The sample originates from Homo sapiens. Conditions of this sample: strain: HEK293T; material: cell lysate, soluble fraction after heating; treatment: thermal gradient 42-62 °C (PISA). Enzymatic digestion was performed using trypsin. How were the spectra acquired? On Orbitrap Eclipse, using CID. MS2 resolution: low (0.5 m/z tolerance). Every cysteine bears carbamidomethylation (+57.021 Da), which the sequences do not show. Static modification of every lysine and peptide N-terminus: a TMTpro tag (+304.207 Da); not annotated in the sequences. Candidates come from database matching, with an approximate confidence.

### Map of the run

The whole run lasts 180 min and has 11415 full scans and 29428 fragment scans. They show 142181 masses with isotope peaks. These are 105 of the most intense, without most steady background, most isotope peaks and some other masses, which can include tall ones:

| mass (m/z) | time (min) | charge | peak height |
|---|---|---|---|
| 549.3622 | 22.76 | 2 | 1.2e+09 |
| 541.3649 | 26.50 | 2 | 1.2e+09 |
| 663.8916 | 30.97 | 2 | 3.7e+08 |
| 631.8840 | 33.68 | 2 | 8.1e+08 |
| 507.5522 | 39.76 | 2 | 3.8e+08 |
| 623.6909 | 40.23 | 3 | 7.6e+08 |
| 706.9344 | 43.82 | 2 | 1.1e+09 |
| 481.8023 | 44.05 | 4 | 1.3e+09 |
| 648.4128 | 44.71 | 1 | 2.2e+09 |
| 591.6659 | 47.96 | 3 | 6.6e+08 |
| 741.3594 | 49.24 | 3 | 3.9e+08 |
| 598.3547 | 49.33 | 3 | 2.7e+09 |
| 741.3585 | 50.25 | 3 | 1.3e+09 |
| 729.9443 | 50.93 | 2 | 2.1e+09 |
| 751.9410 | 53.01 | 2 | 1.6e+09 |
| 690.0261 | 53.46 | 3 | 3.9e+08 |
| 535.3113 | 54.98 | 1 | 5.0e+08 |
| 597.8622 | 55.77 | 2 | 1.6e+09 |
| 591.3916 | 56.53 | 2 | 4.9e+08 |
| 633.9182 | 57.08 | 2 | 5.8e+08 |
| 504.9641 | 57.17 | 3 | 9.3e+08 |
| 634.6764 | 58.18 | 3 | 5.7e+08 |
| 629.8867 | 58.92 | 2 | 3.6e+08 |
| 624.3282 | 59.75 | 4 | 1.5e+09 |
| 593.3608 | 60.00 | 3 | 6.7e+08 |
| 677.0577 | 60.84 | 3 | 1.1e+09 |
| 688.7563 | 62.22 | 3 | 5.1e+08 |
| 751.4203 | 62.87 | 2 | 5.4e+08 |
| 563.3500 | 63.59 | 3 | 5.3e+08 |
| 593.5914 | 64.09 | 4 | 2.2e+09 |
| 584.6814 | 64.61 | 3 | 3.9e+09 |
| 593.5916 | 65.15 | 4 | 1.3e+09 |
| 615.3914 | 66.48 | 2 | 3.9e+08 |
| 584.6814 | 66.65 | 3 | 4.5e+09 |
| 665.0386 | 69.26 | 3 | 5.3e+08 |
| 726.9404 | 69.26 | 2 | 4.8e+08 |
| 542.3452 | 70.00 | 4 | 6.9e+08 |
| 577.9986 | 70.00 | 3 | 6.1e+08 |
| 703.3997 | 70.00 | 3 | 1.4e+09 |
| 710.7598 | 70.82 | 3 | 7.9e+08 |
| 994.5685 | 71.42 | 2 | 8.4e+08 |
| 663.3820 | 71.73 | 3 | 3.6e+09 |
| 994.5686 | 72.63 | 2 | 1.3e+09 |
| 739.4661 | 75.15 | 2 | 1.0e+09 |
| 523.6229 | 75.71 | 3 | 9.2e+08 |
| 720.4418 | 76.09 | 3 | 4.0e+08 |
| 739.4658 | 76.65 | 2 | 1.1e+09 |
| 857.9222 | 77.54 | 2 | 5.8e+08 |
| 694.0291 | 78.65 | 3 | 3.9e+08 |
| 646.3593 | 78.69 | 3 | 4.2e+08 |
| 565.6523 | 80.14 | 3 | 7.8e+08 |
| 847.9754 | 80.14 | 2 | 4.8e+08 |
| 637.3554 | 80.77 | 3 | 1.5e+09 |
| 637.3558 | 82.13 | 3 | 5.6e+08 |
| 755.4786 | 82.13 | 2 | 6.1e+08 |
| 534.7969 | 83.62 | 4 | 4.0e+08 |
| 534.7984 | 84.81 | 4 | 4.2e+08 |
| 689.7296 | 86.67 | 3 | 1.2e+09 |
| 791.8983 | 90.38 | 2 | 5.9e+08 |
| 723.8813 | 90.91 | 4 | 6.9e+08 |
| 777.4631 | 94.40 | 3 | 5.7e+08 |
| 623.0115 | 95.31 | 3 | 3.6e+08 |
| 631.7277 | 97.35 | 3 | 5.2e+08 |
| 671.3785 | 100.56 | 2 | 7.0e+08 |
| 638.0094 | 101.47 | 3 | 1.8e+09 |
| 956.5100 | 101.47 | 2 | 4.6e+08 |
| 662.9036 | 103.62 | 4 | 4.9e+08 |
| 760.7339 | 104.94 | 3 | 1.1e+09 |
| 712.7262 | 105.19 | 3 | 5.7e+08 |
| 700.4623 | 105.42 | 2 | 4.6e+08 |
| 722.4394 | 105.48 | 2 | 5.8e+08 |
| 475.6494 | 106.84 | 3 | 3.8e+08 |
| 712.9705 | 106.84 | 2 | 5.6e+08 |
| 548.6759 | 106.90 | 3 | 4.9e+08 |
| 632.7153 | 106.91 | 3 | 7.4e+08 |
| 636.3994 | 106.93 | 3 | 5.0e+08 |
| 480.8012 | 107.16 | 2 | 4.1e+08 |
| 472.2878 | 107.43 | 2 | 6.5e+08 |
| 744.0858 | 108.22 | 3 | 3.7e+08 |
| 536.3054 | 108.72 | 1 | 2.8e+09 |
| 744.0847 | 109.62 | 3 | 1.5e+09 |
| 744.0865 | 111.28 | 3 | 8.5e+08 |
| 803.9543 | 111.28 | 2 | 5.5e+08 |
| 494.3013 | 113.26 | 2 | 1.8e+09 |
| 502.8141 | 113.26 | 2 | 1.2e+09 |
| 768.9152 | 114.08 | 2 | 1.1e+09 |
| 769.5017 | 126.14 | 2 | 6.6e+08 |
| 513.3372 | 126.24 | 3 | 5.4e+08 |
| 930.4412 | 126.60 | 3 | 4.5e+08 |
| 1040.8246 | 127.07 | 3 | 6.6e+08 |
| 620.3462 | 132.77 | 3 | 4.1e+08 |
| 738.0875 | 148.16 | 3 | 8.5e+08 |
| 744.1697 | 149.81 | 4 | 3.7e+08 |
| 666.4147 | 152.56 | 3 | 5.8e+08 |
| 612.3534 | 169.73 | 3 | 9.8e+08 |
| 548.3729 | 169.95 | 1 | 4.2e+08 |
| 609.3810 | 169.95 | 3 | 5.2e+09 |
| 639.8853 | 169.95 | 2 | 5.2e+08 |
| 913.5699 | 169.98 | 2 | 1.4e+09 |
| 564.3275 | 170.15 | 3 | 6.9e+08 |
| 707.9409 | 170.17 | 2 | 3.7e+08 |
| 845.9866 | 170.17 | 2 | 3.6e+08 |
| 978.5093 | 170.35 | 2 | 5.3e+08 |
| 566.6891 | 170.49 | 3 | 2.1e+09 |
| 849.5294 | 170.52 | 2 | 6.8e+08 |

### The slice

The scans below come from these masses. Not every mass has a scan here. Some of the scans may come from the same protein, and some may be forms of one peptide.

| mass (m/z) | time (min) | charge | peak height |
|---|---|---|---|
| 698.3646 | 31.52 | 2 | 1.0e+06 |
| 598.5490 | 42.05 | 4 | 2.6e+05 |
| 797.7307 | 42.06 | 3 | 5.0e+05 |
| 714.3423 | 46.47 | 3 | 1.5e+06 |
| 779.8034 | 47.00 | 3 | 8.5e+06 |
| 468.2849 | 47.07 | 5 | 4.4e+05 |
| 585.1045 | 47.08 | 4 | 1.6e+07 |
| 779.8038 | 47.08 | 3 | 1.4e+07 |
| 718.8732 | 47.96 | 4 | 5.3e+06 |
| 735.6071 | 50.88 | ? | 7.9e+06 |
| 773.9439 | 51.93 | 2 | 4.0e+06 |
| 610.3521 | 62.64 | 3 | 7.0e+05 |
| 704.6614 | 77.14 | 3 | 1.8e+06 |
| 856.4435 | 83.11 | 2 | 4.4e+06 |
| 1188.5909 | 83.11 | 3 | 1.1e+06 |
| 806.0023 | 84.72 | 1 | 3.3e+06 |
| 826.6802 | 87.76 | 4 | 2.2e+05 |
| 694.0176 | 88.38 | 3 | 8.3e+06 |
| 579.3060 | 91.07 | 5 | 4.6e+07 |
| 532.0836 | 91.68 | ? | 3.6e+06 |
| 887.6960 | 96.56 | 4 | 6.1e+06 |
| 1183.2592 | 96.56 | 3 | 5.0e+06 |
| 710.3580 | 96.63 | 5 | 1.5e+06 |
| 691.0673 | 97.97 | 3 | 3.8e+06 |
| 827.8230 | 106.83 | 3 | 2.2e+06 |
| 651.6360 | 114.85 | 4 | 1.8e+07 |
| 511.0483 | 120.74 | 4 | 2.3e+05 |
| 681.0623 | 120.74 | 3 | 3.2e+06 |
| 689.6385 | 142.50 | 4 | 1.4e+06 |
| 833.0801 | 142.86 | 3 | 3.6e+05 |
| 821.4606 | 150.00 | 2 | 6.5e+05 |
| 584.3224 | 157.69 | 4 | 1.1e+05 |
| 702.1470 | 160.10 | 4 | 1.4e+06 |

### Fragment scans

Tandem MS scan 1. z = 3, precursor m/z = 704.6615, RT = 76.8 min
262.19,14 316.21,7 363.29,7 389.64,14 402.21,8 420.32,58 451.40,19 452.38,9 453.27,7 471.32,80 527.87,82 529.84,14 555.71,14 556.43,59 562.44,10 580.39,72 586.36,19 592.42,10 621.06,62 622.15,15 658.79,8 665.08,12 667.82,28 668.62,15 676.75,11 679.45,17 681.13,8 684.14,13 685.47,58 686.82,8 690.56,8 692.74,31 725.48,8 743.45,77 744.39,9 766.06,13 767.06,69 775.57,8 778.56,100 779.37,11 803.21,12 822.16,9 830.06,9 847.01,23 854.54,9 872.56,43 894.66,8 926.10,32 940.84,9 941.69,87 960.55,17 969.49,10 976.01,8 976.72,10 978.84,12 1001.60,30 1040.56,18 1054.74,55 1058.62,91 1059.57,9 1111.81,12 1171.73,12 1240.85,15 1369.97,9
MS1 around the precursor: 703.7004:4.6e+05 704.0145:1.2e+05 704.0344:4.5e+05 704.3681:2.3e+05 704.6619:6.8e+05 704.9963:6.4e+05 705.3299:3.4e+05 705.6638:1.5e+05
Identified fragments: 262.19: y_2; 363.29: y_3; 420.32: y_4; 580.39: y_5; 743.45: y_6; 872.56: y_7; 1001.60: y_8; 1058.62: y_9; 529.84: y_9++; 1171.73: y_10; 586.36: y_10++; 667.82: y_11++; 679.45: b_3; 778.56: b_4; 941.69: b_5; 1054.74: b_6; 1111.81: b_7; 556.43: b_7++; 1240.85: b_8; 621.06: b_8++; 685.47: b_9++; 767.06: b_10++; 847.01: b_11++; 926.10: b_13++; 969.49: b_14++; 562.44: y_5-H2O; 725.48: y_6-H2O; 854.54: y_7-H2O; 1040.56: y_9-H2O; 658.79: y_11-H2O++; 960.55: b_14-H2O++; 744.39: y_6 iso1; 779.37: b_4 iso1; 1059.57: y_9 iso1
Top hit: NMEVYLGEEYCGTSR [very high]
From: ATPase PAAT (PAAT, Q9H8K7)

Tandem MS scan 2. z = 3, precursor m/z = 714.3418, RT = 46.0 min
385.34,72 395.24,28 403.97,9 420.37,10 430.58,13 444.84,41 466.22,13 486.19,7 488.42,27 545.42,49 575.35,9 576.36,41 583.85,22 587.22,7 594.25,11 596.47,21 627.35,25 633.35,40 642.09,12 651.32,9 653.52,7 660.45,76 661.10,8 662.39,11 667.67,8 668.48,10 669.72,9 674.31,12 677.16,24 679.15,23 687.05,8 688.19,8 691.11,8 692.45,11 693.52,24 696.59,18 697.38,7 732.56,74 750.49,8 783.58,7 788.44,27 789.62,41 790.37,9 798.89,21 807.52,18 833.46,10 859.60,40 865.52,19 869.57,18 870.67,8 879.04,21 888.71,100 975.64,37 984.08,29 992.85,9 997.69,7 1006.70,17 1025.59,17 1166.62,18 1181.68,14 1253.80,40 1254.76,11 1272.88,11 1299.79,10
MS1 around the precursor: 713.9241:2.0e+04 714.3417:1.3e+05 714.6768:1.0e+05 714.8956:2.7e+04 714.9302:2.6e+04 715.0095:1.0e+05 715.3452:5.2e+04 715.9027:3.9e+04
Identified fragments: 385.34: y_3; 545.42: y_4; 660.45: y_5; 788.44: y_6; 859.60: y_7; 430.58: y_7++; 1006.70: y_8; 1166.62: y_9; 583.85: y_9++; 1253.80: y_10; 627.35: y_10++; 677.16: y_11++; 783.58: y_14++; 420.37: b_1; 576.36: b_3; 633.35: b_4; 732.56: b_5; 789.62: b_6; 888.71: b_7; 975.64: b_8; 488.42: b_8++; 642.09: b_10++; 798.89: b_13++; 879.04: b_14++; 984.08: b_16++; 696.59: y_12-H2O++; 1254.76: y_10 iso1
Top hit: DGVGVGVSCM[Oxidation]AQDCPLR [very high]
From: E3 ubiquitin-protein ligase ARIH2 (ARIH2, O95376)

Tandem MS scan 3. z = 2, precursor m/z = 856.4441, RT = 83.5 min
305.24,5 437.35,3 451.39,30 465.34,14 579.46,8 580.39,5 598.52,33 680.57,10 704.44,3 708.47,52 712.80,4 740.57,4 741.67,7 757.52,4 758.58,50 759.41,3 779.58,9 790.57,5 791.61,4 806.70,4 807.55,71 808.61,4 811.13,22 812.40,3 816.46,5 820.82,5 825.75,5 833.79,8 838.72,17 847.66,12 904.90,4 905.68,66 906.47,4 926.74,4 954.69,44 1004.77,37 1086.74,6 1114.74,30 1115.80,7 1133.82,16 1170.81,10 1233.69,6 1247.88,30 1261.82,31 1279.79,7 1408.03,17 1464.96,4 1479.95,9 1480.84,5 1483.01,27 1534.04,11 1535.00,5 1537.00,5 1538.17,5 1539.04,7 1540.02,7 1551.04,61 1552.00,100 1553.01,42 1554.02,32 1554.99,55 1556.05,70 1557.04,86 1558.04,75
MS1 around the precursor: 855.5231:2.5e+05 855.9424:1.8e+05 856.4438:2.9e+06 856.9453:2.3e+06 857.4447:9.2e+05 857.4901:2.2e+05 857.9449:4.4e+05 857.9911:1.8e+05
Identified fragments: 451.39: y_1; 598.52: y_2; 758.58: y_3; 905.68: y_4; 1004.77: y_5; 1133.82: y_6; 1247.88: y_7; 465.34: b_1; 579.46: b_2; 708.47: b_3; 807.55: b_4; 954.69: b_5; 1114.74: b_6; 1261.82: b_7; 740.57: y_3-H2O; 741.67: y_3-NH3; 790.57: b_4-NH3; 437.35: a_1; 680.57: a_3; 779.58: a_4; 926.74: a_5; 1086.74: a_6; 1233.69: a_7; 847.66: parent-H2O++; 759.41: y_3 iso1; 808.61: b_4 iso1
Top hit: CNEVFCFK [very high]
From: E3 ubiquitin-protein ligase ARIH2 (ARIH2, O95376)

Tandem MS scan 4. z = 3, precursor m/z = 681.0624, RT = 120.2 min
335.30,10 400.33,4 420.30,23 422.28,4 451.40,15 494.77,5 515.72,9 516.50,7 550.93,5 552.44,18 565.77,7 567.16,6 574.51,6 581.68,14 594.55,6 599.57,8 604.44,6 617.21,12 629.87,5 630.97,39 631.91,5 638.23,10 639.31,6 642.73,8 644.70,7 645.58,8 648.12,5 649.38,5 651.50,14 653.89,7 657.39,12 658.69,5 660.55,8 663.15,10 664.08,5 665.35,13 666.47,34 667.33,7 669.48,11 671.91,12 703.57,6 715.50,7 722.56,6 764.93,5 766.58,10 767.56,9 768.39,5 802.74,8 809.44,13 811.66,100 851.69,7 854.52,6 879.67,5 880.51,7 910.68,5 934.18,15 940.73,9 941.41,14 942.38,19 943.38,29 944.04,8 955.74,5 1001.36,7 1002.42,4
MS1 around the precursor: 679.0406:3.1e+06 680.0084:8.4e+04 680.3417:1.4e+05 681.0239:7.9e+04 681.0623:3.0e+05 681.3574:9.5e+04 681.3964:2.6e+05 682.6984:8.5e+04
Identified fragments: 400.33: y_4; 669.48: y_6; 811.66: y_16++; 420.30: b_1; 574.51: b_3; 764.93: b_12++; 934.18: b_16++; 651.50: y_6-H2O
Top hit: DPGIVGLLTSDRLPAGR [high]
From: N-acetylglucosamine-6-phosphate deacetylase (AMDHD2, Q9Y303)

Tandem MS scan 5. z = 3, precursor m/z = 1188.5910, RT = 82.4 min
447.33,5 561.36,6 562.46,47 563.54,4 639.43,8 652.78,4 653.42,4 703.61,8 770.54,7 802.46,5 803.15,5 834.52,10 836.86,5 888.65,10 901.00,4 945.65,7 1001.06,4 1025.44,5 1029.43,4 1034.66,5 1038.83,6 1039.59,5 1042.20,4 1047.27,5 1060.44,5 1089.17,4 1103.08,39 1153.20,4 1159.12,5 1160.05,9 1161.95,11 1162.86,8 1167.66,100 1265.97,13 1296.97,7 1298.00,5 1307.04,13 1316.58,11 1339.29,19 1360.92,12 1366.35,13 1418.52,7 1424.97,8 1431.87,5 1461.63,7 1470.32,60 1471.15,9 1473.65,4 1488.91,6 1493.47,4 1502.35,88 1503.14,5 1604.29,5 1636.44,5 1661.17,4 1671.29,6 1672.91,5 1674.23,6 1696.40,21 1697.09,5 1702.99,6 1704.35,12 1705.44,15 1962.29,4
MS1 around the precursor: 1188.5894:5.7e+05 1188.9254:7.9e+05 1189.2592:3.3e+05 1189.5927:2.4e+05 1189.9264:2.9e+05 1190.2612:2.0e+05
Identified fragments: 703.61: y_6; 834.52: y_7; 1034.66: y_9; 1360.92: y_12; 1488.91: y_13; 1424.97: y_26++; 1473.65: y_27++; 447.33: b_2; 562.46: b_3; 888.65: b_7; 945.65: b_16++; 1038.83: b_18++; 1265.97: b_22++; 1316.58: b_23++; 563.54: b_3 iso1
Top hit: AADGPGDRFIIGESQAGEQPTQTVMPGQVM[Oxidation]R [moderate]; else AADGPGDRFIIGESQAGEQPTQTVM[Oxidation]PGQVMR [very low]
From: Gephyrin (GPHN, Q9NQX3)

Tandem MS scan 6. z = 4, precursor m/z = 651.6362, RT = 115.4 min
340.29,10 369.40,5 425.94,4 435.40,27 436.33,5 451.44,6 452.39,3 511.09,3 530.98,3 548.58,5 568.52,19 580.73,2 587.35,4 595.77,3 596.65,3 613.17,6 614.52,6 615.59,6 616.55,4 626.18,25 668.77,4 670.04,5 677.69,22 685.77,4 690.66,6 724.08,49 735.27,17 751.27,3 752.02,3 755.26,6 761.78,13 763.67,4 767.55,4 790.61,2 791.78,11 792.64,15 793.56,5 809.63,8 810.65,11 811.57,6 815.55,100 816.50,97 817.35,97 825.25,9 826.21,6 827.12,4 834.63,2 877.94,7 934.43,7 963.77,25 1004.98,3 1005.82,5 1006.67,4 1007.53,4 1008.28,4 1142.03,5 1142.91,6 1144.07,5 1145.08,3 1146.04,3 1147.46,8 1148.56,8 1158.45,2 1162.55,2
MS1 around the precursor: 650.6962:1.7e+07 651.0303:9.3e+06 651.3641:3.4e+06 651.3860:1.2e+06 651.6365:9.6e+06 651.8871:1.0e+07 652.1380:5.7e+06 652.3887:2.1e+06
Identified fragments: 435.40: y_3; 677.69: y_8++; 735.27: y_9++; 792.64: y_10++; 568.52: b_5++; 626.18: b_6++; 724.08: b_11+++; 761.78: b_12+++; 810.65: b_13+++; 436.33: y_3 iso1
Top hit: KIGLDDEEKLDLFR [very high]
From: Unconventional myosin-VI (MYO6, Q9UM54)

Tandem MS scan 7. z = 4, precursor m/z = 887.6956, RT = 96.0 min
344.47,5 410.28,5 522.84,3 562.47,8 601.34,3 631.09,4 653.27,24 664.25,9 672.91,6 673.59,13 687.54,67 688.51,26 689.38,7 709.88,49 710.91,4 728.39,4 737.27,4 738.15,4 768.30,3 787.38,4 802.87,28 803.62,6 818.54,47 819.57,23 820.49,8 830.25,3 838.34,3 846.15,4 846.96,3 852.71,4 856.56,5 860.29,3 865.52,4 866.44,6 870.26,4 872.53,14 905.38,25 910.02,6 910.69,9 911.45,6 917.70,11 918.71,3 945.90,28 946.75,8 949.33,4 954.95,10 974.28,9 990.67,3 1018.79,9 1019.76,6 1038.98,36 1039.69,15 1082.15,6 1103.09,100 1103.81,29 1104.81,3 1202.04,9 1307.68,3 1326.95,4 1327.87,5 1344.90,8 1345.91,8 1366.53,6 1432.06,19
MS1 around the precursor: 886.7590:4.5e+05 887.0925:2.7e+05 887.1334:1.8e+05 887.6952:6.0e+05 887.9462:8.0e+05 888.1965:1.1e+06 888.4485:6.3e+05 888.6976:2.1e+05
Identified fragments: 687.54: y_6; 344.47: y_6++; 818.54: y_7; 917.70: y_8; 1018.79: y_9; 1344.90: y_12; 830.25: y_15++; 865.52: y_16++; 562.47: b_3; 653.27: b_10++; 709.88: b_11++; 802.87: b_13++; 846.15: b_14++; 910.02: b_15++; 945.90: b_16++; 974.28: b_17++; 1038.98: b_18++; 1202.04: b_21++; 1327.87: y_12-NH3; 856.56: y_16-H2O++; 688.51: y_6 iso1; 819.57: y_7 iso1; 918.71: y_8 iso1; 1019.76: y_9 iso1; 1345.91: y_12 iso1
Top hit: AADGPGDRFIIGESQAGEQPTQTVMPGQVMR [very high]
From: Gephyrin (GPHN, Q9NQX3)

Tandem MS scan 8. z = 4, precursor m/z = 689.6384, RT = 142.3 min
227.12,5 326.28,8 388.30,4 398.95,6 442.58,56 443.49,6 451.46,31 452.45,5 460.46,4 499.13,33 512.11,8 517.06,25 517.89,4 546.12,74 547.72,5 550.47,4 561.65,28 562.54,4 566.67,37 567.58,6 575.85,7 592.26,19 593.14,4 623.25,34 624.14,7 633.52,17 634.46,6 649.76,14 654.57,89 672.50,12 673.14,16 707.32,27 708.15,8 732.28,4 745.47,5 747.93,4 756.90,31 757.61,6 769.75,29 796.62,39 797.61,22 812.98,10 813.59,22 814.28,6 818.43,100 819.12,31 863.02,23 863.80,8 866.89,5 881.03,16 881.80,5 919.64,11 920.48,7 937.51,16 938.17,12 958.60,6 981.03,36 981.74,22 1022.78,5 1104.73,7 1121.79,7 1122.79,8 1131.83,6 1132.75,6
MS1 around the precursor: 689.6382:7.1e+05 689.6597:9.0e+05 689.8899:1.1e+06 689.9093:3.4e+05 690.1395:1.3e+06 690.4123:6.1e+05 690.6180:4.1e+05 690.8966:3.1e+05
Identified fragments: no assignments
Top hit: unknown

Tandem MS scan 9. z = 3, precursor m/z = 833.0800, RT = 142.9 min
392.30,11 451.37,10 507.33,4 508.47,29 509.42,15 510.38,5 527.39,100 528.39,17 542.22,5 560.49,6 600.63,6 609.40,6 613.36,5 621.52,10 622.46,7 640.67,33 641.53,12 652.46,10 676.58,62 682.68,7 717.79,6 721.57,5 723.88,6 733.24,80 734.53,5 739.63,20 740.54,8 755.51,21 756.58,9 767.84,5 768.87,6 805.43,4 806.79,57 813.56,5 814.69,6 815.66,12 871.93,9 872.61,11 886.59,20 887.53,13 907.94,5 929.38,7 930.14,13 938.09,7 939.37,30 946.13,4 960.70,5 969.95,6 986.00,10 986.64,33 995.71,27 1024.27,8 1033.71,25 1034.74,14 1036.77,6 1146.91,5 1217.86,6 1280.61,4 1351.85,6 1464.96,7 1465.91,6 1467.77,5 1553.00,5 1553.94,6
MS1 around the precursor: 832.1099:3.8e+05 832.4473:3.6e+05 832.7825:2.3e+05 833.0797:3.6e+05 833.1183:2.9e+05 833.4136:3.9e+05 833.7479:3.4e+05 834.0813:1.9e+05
Identified fragments: 527.39: y_5; 640.67: y_6; 755.51: y_7; 886.59: y_8; 1033.71: y_9; 1217.86: y_11; 609.40: y_11++; 392.30: b_1; 652.46: b_3; 739.63: b_4; 1036.77: b_7; 1280.61: b_9; 1351.85: b_10; 676.58: b_10++; 1464.96: b_11; 733.24: b_11++; 806.79: b_12++; 871.93: b_13++; 986.00: b_15++; 721.57: b_4-H2O; 528.39: y_5 iso1; 641.53: y_6 iso1; 740.54: b_4 iso1; 756.58: y_7 iso1; 887.53: y_8 iso1; 1465.91: b_11 iso1
Top hit: SPYSPAEEDALFMDLPTGPR [very high]
From: Pleckstrin homology domain-containing family A member 7 (PLEKHA7, Q6IQ23)

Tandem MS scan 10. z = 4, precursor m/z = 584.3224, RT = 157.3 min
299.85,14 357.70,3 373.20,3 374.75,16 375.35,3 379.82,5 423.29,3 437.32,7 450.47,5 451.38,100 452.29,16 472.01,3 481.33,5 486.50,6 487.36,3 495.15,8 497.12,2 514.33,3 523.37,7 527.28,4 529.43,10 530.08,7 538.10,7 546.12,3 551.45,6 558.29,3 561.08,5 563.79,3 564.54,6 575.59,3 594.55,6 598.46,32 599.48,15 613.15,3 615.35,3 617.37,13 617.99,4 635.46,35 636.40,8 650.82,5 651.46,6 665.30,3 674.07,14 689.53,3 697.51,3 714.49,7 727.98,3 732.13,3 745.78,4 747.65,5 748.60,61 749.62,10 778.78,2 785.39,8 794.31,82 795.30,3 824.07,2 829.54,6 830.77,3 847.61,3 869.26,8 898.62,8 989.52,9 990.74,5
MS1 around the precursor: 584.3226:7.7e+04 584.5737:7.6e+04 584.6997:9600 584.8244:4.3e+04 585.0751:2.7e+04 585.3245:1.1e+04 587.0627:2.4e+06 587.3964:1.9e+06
Identified fragments: 451.38: y_1; 598.46: y_2; 299.85: y_2++; 495.15: y_5++; 794.31: y_10++; 635.46: b_3; 748.60: b_4; 674.07: b_9++; 869.26: b_12++; 617.37: b_8++ or b_3-H2O; 785.39: y_10-H2O++ or y_10-NH3++; 452.29: y_1 iso1; 599.48: y_2 iso1; 636.40: b_3 iso1; 749.62: b_4 iso1
Top hit: TTQIPQFLLDDCFK [very high]
From: 3'-5' RNA helicase YTHDC2 (YTHDC2, Q9H6S0)

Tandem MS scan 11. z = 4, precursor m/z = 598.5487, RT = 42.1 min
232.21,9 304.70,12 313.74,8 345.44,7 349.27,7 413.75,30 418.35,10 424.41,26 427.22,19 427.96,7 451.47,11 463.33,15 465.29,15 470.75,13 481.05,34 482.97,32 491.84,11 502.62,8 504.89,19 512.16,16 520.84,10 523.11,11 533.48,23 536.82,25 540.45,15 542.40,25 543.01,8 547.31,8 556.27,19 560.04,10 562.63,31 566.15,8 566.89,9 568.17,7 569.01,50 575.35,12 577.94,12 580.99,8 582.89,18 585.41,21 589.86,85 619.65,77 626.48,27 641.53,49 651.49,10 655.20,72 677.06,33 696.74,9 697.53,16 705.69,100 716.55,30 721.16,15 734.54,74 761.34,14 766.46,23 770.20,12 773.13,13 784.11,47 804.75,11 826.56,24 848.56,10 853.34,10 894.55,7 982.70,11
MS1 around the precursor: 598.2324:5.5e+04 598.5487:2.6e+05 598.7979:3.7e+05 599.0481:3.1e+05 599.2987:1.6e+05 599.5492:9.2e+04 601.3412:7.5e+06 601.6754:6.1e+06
Identified fragments: 451.47: y_1; 345.44: y_3++; 424.41: y_5++; 481.05: y_6++; 562.63: y_7++; 655.20: y_9++; 705.69: y_10++; 470.75: y_10+++; 770.20: y_11++; 580.99: y_13+++; 465.29: b_1; 651.49: b_3; 766.46: b_4; 853.34: b_5; 577.94: b_8++; 716.55: b_10++; 773.13: b_11++; 569.01: b_8-H2O++; 619.65: y_8++ or y_14+++
Top hit: CADDSETANYISAHTK [very high]
From: E3 ubiquitin-protein ligase ARIH2 (ARIH2, O95376)

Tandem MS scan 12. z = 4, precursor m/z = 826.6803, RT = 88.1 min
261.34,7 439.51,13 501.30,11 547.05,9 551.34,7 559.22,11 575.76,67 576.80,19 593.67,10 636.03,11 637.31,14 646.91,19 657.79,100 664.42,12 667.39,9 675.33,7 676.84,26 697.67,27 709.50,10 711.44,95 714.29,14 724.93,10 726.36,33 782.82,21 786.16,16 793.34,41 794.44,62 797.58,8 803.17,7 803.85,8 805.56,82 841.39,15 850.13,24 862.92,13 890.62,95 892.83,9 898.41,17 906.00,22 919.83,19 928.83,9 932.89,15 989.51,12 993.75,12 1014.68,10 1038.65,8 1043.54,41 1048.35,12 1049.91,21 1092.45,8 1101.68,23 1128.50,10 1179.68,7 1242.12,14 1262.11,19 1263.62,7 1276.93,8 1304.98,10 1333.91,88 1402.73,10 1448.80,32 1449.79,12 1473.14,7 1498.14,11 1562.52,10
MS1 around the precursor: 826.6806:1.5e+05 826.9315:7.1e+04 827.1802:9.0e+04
Identified fragments: 593.67: y_5; 664.42: y_6; 793.34: y_7; 890.62: y_8; 1092.45: y_10; 1179.68: y_11; 1276.93: y_12; 1333.91: y_13; 667.39: y_13++; 1448.80: y_14; 724.93: y_14++; 850.13: y_16++; 1049.91: y_20++; 646.91: b_6++; 711.44: b_7++; 803.85: b_9++; 928.83: b_11++; 657.79: b_12+++; 1014.68: b_13++; 709.50: b_14+++; 805.56: b_17+++; 547.05: b_4++ or y_10++; 1449.79: y_14 iso1
Top hit: EKPELSEPSHLN[Deamidated]GPSSDPEAAFLSR [high]
From: Serine/threonine-protein kinase WNK1 (WNK1, Q9H4A3)

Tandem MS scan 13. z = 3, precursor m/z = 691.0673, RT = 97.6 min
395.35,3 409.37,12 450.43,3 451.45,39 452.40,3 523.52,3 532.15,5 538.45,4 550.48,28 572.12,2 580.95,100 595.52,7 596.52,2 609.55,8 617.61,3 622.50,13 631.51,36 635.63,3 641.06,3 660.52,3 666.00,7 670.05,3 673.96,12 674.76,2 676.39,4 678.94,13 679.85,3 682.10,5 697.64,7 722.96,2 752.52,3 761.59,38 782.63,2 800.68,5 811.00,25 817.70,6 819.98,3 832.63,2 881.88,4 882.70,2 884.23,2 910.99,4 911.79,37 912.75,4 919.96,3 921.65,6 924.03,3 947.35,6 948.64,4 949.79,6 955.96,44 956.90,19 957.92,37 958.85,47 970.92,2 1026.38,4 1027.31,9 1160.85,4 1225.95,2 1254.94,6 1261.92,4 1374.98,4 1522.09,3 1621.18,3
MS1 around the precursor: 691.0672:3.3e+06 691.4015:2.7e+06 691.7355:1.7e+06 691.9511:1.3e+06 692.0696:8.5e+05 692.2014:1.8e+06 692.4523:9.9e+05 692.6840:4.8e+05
Identified fragments: 451.45: y_1; 550.48: y_2; 697.64: y_3; 911.79: y_5; 1254.94: y_8; 817.70: b_4; 409.37: b_4++; 523.52: b_6++; 1160.85: b_7; 580.95: b_7++; 1261.92: b_8; 631.51: b_8++; 1374.98: b_9; 1522.09: b_10; 761.59: b_10++; 1621.18: b_11; 800.68: b_4-NH3; 622.50: b_8-H2O++; 678.94: b_9-H2O++; 811.00: b_11++ or y_4; 452.40: y_1 iso1; 912.75: y_5 iso1
Top hit: NRLEPMDTIFVK [very high]
From: Rho GTPase-activating protein 21 (ARHGAP21, Q5T5U3)

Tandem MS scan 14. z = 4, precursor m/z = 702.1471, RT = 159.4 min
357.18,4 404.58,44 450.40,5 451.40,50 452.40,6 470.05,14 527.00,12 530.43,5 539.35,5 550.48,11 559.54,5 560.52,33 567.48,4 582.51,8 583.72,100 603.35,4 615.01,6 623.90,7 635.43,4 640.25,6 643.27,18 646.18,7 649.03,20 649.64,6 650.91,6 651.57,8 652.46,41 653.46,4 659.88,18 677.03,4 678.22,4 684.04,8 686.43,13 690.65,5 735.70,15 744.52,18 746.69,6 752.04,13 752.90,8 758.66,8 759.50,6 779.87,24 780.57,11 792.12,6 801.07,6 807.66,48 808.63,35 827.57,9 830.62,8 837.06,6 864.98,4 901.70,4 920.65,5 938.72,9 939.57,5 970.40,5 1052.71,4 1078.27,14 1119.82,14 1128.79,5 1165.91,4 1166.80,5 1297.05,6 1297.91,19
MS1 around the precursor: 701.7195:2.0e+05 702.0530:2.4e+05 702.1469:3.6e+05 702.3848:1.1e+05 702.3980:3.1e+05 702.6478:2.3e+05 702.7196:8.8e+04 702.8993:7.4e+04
Identified fragments: 451.40: y_1; 550.48: y_2; 651.57: y_3; 780.57: y_4; 567.48: y_7++; 623.90: y_8++; 652.46: y_9++; 744.52: y_11++; 801.07: y_12++; 864.98: y_13++; 560.52: b_3; 758.66: b_5; 752.04: b_11++; 837.06: b_13++; 901.70: b_14++; 970.40: b_15++; 1078.27: b_17++; 1128.79: b_18++; 735.70: y_11-H2O++; 686.43: b_10-H2O++; 1119.82: b_18-H2O++; 452.40: y_1 iso1
Top hit: ALAPTW[Trp->Kynurenin]EQLALGLEHSETVK [high]
From: Thioredoxin domain-containing protein 5 (TXNDC5, Q8NBS9)

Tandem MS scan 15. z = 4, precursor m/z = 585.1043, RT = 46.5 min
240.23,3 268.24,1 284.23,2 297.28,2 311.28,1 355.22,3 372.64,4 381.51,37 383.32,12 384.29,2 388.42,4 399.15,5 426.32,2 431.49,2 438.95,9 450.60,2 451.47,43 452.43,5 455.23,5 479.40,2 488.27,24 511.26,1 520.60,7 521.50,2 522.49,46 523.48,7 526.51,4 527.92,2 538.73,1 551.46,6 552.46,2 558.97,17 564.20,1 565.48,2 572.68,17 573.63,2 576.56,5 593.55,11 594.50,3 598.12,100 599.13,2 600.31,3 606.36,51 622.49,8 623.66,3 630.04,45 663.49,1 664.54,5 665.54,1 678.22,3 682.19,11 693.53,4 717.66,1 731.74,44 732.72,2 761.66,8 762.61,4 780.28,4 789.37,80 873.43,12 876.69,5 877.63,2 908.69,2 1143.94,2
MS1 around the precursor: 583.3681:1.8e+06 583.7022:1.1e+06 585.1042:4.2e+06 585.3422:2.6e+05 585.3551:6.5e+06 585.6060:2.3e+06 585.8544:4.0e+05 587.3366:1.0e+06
Identified fragments: 451.47: y_1; 522.49: y_2; 593.55: y_3; 664.54: y_4; 761.66: y_5; 381.51: y_5++; 876.69: y_6; 438.95: y_6++; 488.27: y_7++; 572.68: y_9++; 663.49: b_4; 762.61: b_5; 598.12: b_6++; 682.19: b_8++; 731.74: b_9++; 789.37: b_10++; 873.43: b_12++; 452.43: y_1 iso1; 523.48: y_2 iso1; 594.50: y_3 iso1; 665.54: y_4 iso1; 877.63: y_6 iso1
Top hit: SSPSVKPAVDPAAAK [very high]
From: Anamorsin (CIAPIN1, Q6FI81)

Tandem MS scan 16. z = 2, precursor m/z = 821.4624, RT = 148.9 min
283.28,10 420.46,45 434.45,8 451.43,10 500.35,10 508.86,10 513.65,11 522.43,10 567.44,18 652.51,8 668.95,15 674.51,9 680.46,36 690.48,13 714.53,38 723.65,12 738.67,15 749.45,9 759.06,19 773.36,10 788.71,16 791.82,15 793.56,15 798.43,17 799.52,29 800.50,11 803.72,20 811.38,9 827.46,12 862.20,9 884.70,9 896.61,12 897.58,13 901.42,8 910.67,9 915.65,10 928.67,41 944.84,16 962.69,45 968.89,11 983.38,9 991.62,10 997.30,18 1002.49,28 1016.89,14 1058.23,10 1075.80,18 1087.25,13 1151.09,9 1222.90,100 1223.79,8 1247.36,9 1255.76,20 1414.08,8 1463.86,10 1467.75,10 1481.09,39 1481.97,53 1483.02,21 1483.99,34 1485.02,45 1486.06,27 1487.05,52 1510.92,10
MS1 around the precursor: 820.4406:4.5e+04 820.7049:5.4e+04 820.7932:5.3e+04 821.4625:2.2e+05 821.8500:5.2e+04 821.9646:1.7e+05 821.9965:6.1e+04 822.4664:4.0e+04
Identified fragments: 714.53: y_6; 962.69: y_8; 1075.80: y_9; 1222.90: y_10; 420.46: b_1; 567.44: b_2; 680.46: b_3; 827.46: b_4; 928.67: b_5; 1255.76: b_8; 910.67: b_5-H2O; 652.51: a_3; 799.52: a_4; 1223.79: y_10 iso1
Top hit: DFLFTPTEVLR [very high]
From: Probable ATP-dependent RNA helicase DHX34 (DHX34, Q14147)

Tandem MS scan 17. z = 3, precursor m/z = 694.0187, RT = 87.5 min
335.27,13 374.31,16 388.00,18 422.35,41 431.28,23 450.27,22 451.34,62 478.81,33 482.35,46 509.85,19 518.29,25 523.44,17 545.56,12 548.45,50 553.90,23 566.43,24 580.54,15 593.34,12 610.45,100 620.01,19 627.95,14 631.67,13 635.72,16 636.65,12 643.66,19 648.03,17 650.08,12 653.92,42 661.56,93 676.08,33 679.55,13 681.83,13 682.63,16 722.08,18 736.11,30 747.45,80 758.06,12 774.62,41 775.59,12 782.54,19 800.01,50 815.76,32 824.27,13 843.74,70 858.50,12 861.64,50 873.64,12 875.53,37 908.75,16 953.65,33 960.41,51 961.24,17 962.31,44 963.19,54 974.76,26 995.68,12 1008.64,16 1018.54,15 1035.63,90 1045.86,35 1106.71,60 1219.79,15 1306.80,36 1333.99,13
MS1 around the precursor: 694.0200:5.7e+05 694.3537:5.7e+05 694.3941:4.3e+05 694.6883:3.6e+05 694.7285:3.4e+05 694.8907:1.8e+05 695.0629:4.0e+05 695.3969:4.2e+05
Identified fragments: 335.27: y_2; 482.35: y_3; 610.45: y_4; 747.45: y_5; 374.31: y_5++; 875.53: y_6; 1035.63: y_7; 518.29: y_7++; 1106.71: y_8; 553.90: y_8++; 1219.79: y_9; 1306.80: y_10; 653.92: y_10++; 824.27: y_13++; 548.45: b_2; 661.56: b_3; 774.62: b_4; 388.00: b_4++; 861.64: b_5; 974.76: b_6; 1045.86: b_7; 523.44: b_7++; 1333.99: b_9; 736.11: b_10++; 800.01: b_11++; 873.64: b_12++; 953.65: b_13++; 858.50: y_6-NH3; 1018.54: y_7-NH3; 758.06: y_12-H2O++; 775.59: b_4 iso1
Top hit: ENLLSLACQHQFCR [very high]
From: E3 ubiquitin-protein ligase ARIH2 (ARIH2, O95376)

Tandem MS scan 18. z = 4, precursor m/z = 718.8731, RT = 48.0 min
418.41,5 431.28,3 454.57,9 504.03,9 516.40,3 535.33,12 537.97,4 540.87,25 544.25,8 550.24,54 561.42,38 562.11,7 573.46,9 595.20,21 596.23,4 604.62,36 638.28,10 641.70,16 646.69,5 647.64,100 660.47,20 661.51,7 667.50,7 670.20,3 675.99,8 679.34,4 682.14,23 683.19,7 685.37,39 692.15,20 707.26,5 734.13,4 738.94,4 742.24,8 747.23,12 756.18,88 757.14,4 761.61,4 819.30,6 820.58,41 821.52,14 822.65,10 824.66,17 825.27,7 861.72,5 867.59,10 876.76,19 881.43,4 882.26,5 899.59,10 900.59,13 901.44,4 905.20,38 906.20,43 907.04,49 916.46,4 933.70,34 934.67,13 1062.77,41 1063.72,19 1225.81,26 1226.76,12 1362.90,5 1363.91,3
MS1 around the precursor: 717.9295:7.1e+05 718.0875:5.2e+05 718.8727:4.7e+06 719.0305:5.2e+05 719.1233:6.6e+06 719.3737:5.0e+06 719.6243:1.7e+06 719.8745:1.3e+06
Identified fragments: 516.40: y_4; 573.46: y_5; 660.47: y_6; 820.58: y_7; 933.70: y_8; 1062.77: y_9; 1225.81: y_10; 1362.90: y_11; 682.14: y_11++; 876.76: y_14++; 418.41: b_1; 454.57: b_3++; 504.03: b_4++; 561.42: b_5++; 641.70: b_6++; 692.15: b_7++; 756.18: b_8++; 550.24: b_9+++; 906.20: b_10++; 647.64: b_11+++; 685.37: b_12+++; 900.59: b_18+++; 604.62: b_10+++ or y_10-H2O++; 824.66: b_9++ or b_16+++; 867.59: b_17+++ or y_14-H2O++; 661.51: y_6 iso1; 821.52: y_7 iso1; 934.67: y_8 iso1; 1063.72: y_9 iso1; 1226.76: y_10 iso1; 1363.91: y_11 iso1
Top hit: IGKVDCTQHYELCSGNQVR [very high]
From: Thioredoxin domain-containing protein 5 (TXNDC5, Q8NBS9)

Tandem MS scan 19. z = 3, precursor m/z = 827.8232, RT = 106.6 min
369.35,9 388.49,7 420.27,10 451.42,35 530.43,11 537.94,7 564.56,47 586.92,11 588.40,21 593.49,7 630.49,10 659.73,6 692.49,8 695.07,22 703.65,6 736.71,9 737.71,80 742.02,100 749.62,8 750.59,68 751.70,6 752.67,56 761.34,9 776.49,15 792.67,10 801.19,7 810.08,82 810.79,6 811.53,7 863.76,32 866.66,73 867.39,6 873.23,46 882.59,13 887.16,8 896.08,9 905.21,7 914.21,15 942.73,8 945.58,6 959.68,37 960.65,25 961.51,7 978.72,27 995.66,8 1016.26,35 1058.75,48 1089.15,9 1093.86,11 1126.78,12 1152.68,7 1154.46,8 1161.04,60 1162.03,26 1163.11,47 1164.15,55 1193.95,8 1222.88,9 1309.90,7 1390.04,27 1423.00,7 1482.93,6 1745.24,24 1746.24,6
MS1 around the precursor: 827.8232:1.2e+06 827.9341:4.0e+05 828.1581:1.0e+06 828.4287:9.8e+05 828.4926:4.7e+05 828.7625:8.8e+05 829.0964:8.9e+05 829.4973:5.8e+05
Identified fragments: 451.42: y_1; 564.56: y_2; 750.59: y_3; 863.76: y_4; 978.72: y_5; 1093.86: y_6; 1222.88: y_7; 1309.90: y_8; 1423.00: y_9; 873.23: y_12++; 737.71: b_1; 369.35: b_1++; 530.43: b_4++; 586.92: b_5++; 630.49: b_6++; 695.07: b_7++; 752.67: b_8++; 810.08: b_9++; 866.66: b_10++; 959.68: b_11++; 1016.26: b_12++; 801.19: b_9-H2O++; 751.70: y_3 iso1
Top hit: KPPQLSEDDIWLK [very high]
From: PALM2-AKAP2 fusion protein (PALM2AKAP2, Q9Y2D5)

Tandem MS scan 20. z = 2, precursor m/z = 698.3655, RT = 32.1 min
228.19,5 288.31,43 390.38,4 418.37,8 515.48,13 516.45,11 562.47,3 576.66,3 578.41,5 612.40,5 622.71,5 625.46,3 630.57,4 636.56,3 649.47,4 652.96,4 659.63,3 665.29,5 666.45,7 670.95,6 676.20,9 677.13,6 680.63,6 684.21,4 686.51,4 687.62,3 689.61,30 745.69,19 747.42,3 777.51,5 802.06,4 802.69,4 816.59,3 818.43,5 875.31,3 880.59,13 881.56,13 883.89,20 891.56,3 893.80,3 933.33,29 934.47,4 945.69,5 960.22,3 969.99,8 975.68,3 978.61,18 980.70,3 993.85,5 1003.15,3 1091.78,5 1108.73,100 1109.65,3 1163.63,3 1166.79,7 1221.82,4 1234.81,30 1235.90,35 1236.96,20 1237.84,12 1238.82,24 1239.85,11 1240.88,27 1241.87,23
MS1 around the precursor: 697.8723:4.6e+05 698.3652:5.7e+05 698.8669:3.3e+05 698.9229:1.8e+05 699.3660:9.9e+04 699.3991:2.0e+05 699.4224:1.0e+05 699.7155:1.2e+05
Identified fragments: 288.31: y_2; 747.42: y_7; 818.43: y_8; 978.61: y_9; 418.37: b_1; 578.41: b_2; 649.47: b_3; 777.51: b_5; 1108.73: b_8; 1221.82: b_9; 515.48: y_4-NH3; 975.68: b_7-H2O; 390.38: a_1; 689.61: parent-H2O++; 1109.65: b_8 iso1
Top hit: LCAGASEDIR [high]
From: Unconventional myosin-VI (MYO6, Q9UM54)

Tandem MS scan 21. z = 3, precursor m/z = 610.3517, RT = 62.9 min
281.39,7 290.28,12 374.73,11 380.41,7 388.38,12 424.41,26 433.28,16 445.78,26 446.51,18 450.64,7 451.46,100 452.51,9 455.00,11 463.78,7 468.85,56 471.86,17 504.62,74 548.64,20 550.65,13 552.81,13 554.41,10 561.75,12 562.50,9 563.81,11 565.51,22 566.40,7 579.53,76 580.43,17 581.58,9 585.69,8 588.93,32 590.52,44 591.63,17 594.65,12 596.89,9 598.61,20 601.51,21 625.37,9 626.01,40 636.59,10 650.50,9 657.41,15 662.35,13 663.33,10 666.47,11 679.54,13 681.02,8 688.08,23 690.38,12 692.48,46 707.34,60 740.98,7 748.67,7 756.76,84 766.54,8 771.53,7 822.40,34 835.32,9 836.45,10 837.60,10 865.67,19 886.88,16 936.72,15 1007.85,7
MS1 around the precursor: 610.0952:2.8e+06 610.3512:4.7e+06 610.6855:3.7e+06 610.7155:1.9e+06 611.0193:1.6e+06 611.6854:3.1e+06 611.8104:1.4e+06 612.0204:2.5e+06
Identified fragments: 451.46: y_1; 579.53: y_2; 650.50: y_3; 707.34: y_4; 822.40: y_5; 625.37: y_10++; 679.54: b_3; 766.54: b_4; 865.67: b_5; 936.72: b_6; 468.85: b_6++; 1007.85: b_7; 504.62: b_7++; 590.52: b_9++; 748.67: b_4-H2O; 424.41: a_1
Top hit: FQVSVAADGAQK [very high]
From: Serine/threonine-protein kinase WNK1 (WNK1, Q9H4A3)

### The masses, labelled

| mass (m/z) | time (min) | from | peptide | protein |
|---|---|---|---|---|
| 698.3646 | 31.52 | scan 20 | LCAGASEDIR | MYO6 |
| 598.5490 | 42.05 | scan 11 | CADDSETANYISAHTK | ARIH2 |
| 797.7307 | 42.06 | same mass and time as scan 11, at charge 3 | CADDSETANYISAHTK | ARIH2 |
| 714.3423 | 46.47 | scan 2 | DGVGVGVSCM[Oxidation]AQDCPLR | ARIH2 |
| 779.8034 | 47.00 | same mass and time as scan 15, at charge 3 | SSPSVKPAVDPAAAK | CIAPIN1 |
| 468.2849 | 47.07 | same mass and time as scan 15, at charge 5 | SSPSVKPAVDPAAAK | CIAPIN1 |
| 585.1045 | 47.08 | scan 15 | SSPSVKPAVDPAAAK | CIAPIN1 |
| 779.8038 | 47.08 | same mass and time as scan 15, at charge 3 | SSPSVKPAVDPAAAK | CIAPIN1 |
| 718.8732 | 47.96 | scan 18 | IGKVDCTQHYELCSGNQVR | TXNDC5 |
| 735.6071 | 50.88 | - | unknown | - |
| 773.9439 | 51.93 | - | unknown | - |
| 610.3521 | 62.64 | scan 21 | FQVSVAADGAQK | WNK1 |
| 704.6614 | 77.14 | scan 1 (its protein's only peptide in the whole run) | NMEVYLGEEYCGTSR | PAAT (rests on one peptide) |
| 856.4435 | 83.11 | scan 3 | CNEVFCFK | ARIH2 |
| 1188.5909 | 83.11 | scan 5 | AADGPGDRFIIGESQAGEQPTQTVMPGQVM[Oxidation]R (site uncertain) | GPHN |
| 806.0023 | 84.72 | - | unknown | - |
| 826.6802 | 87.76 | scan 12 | EKPELSEPSHLN[Deamidated]GPSSDPEAAFLSR | WNK1 |
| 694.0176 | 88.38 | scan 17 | ENLLSLACQHQFCR | ARIH2 |
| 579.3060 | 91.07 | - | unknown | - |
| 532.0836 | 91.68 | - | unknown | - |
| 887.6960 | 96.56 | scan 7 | AADGPGDRFIIGESQAGEQPTQTVMPGQVMR | GPHN |
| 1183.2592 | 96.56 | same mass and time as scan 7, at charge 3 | AADGPGDRFIIGESQAGEQPTQTVMPGQVMR | GPHN |
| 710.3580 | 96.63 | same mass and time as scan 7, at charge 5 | AADGPGDRFIIGESQAGEQPTQTVMPGQVMR | GPHN |
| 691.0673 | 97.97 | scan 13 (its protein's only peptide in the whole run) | NRLEPMDTIFVK | ARHGAP21 (rests on one peptide) |
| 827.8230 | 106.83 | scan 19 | KPPQLSEDDIWLK | PALM2AKAP2 |
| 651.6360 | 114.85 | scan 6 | KIGLDDEEKLDLFR | MYO6 |
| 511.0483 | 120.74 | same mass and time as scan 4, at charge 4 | DPGIVGLLTSDRLPAGR | AMDHD2 |
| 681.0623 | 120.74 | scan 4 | DPGIVGLLTSDRLPAGR | AMDHD2 |
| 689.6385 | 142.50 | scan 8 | unknown | - |
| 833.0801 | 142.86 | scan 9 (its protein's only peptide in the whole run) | SPYSPAEEDALFMDLPTGPR | PLEKHA7 (rests on one peptide) |
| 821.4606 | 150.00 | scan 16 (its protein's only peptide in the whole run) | DFLFTPTEVLR | DHX34 (rests on one peptide) |
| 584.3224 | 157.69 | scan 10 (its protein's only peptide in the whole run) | TTQIPQFLLDDCFK | YTHDC2 (rests on one peptide) |
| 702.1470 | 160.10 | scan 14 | ALAPTW[Trp->Kynurenin]EQLALGLEHSETVK | TXNDC5 |

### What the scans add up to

- Scans 2, 3, 11 and 17: 4 peptides of E3 ubiquitin-protein ligase ARIH2 (ARIH2, O95376). These scans cover residues 149-162, 175-191, 252-259 and 280-295 of its 493 residues.
- Scans 6 and 20: 2 peptides of Unconventional myosin-VI (MYO6, Q9UM54). These scans cover residues 251-260 and 326-339 of its 1294 residues.
- Scans 12 and 21: 2 peptides of Serine/threonine-protein kinase WNK1 (WNK1, Q9H4A3). These scans cover residues 1860-1871 and 1997-2021 of its 2382 residues.
- Scans 14 and 18: 2 peptides of Thioredoxin domain-containing protein 5 (TXNDC5, Q8NBS9). These scans cover residues 222-260 of its 432 residues.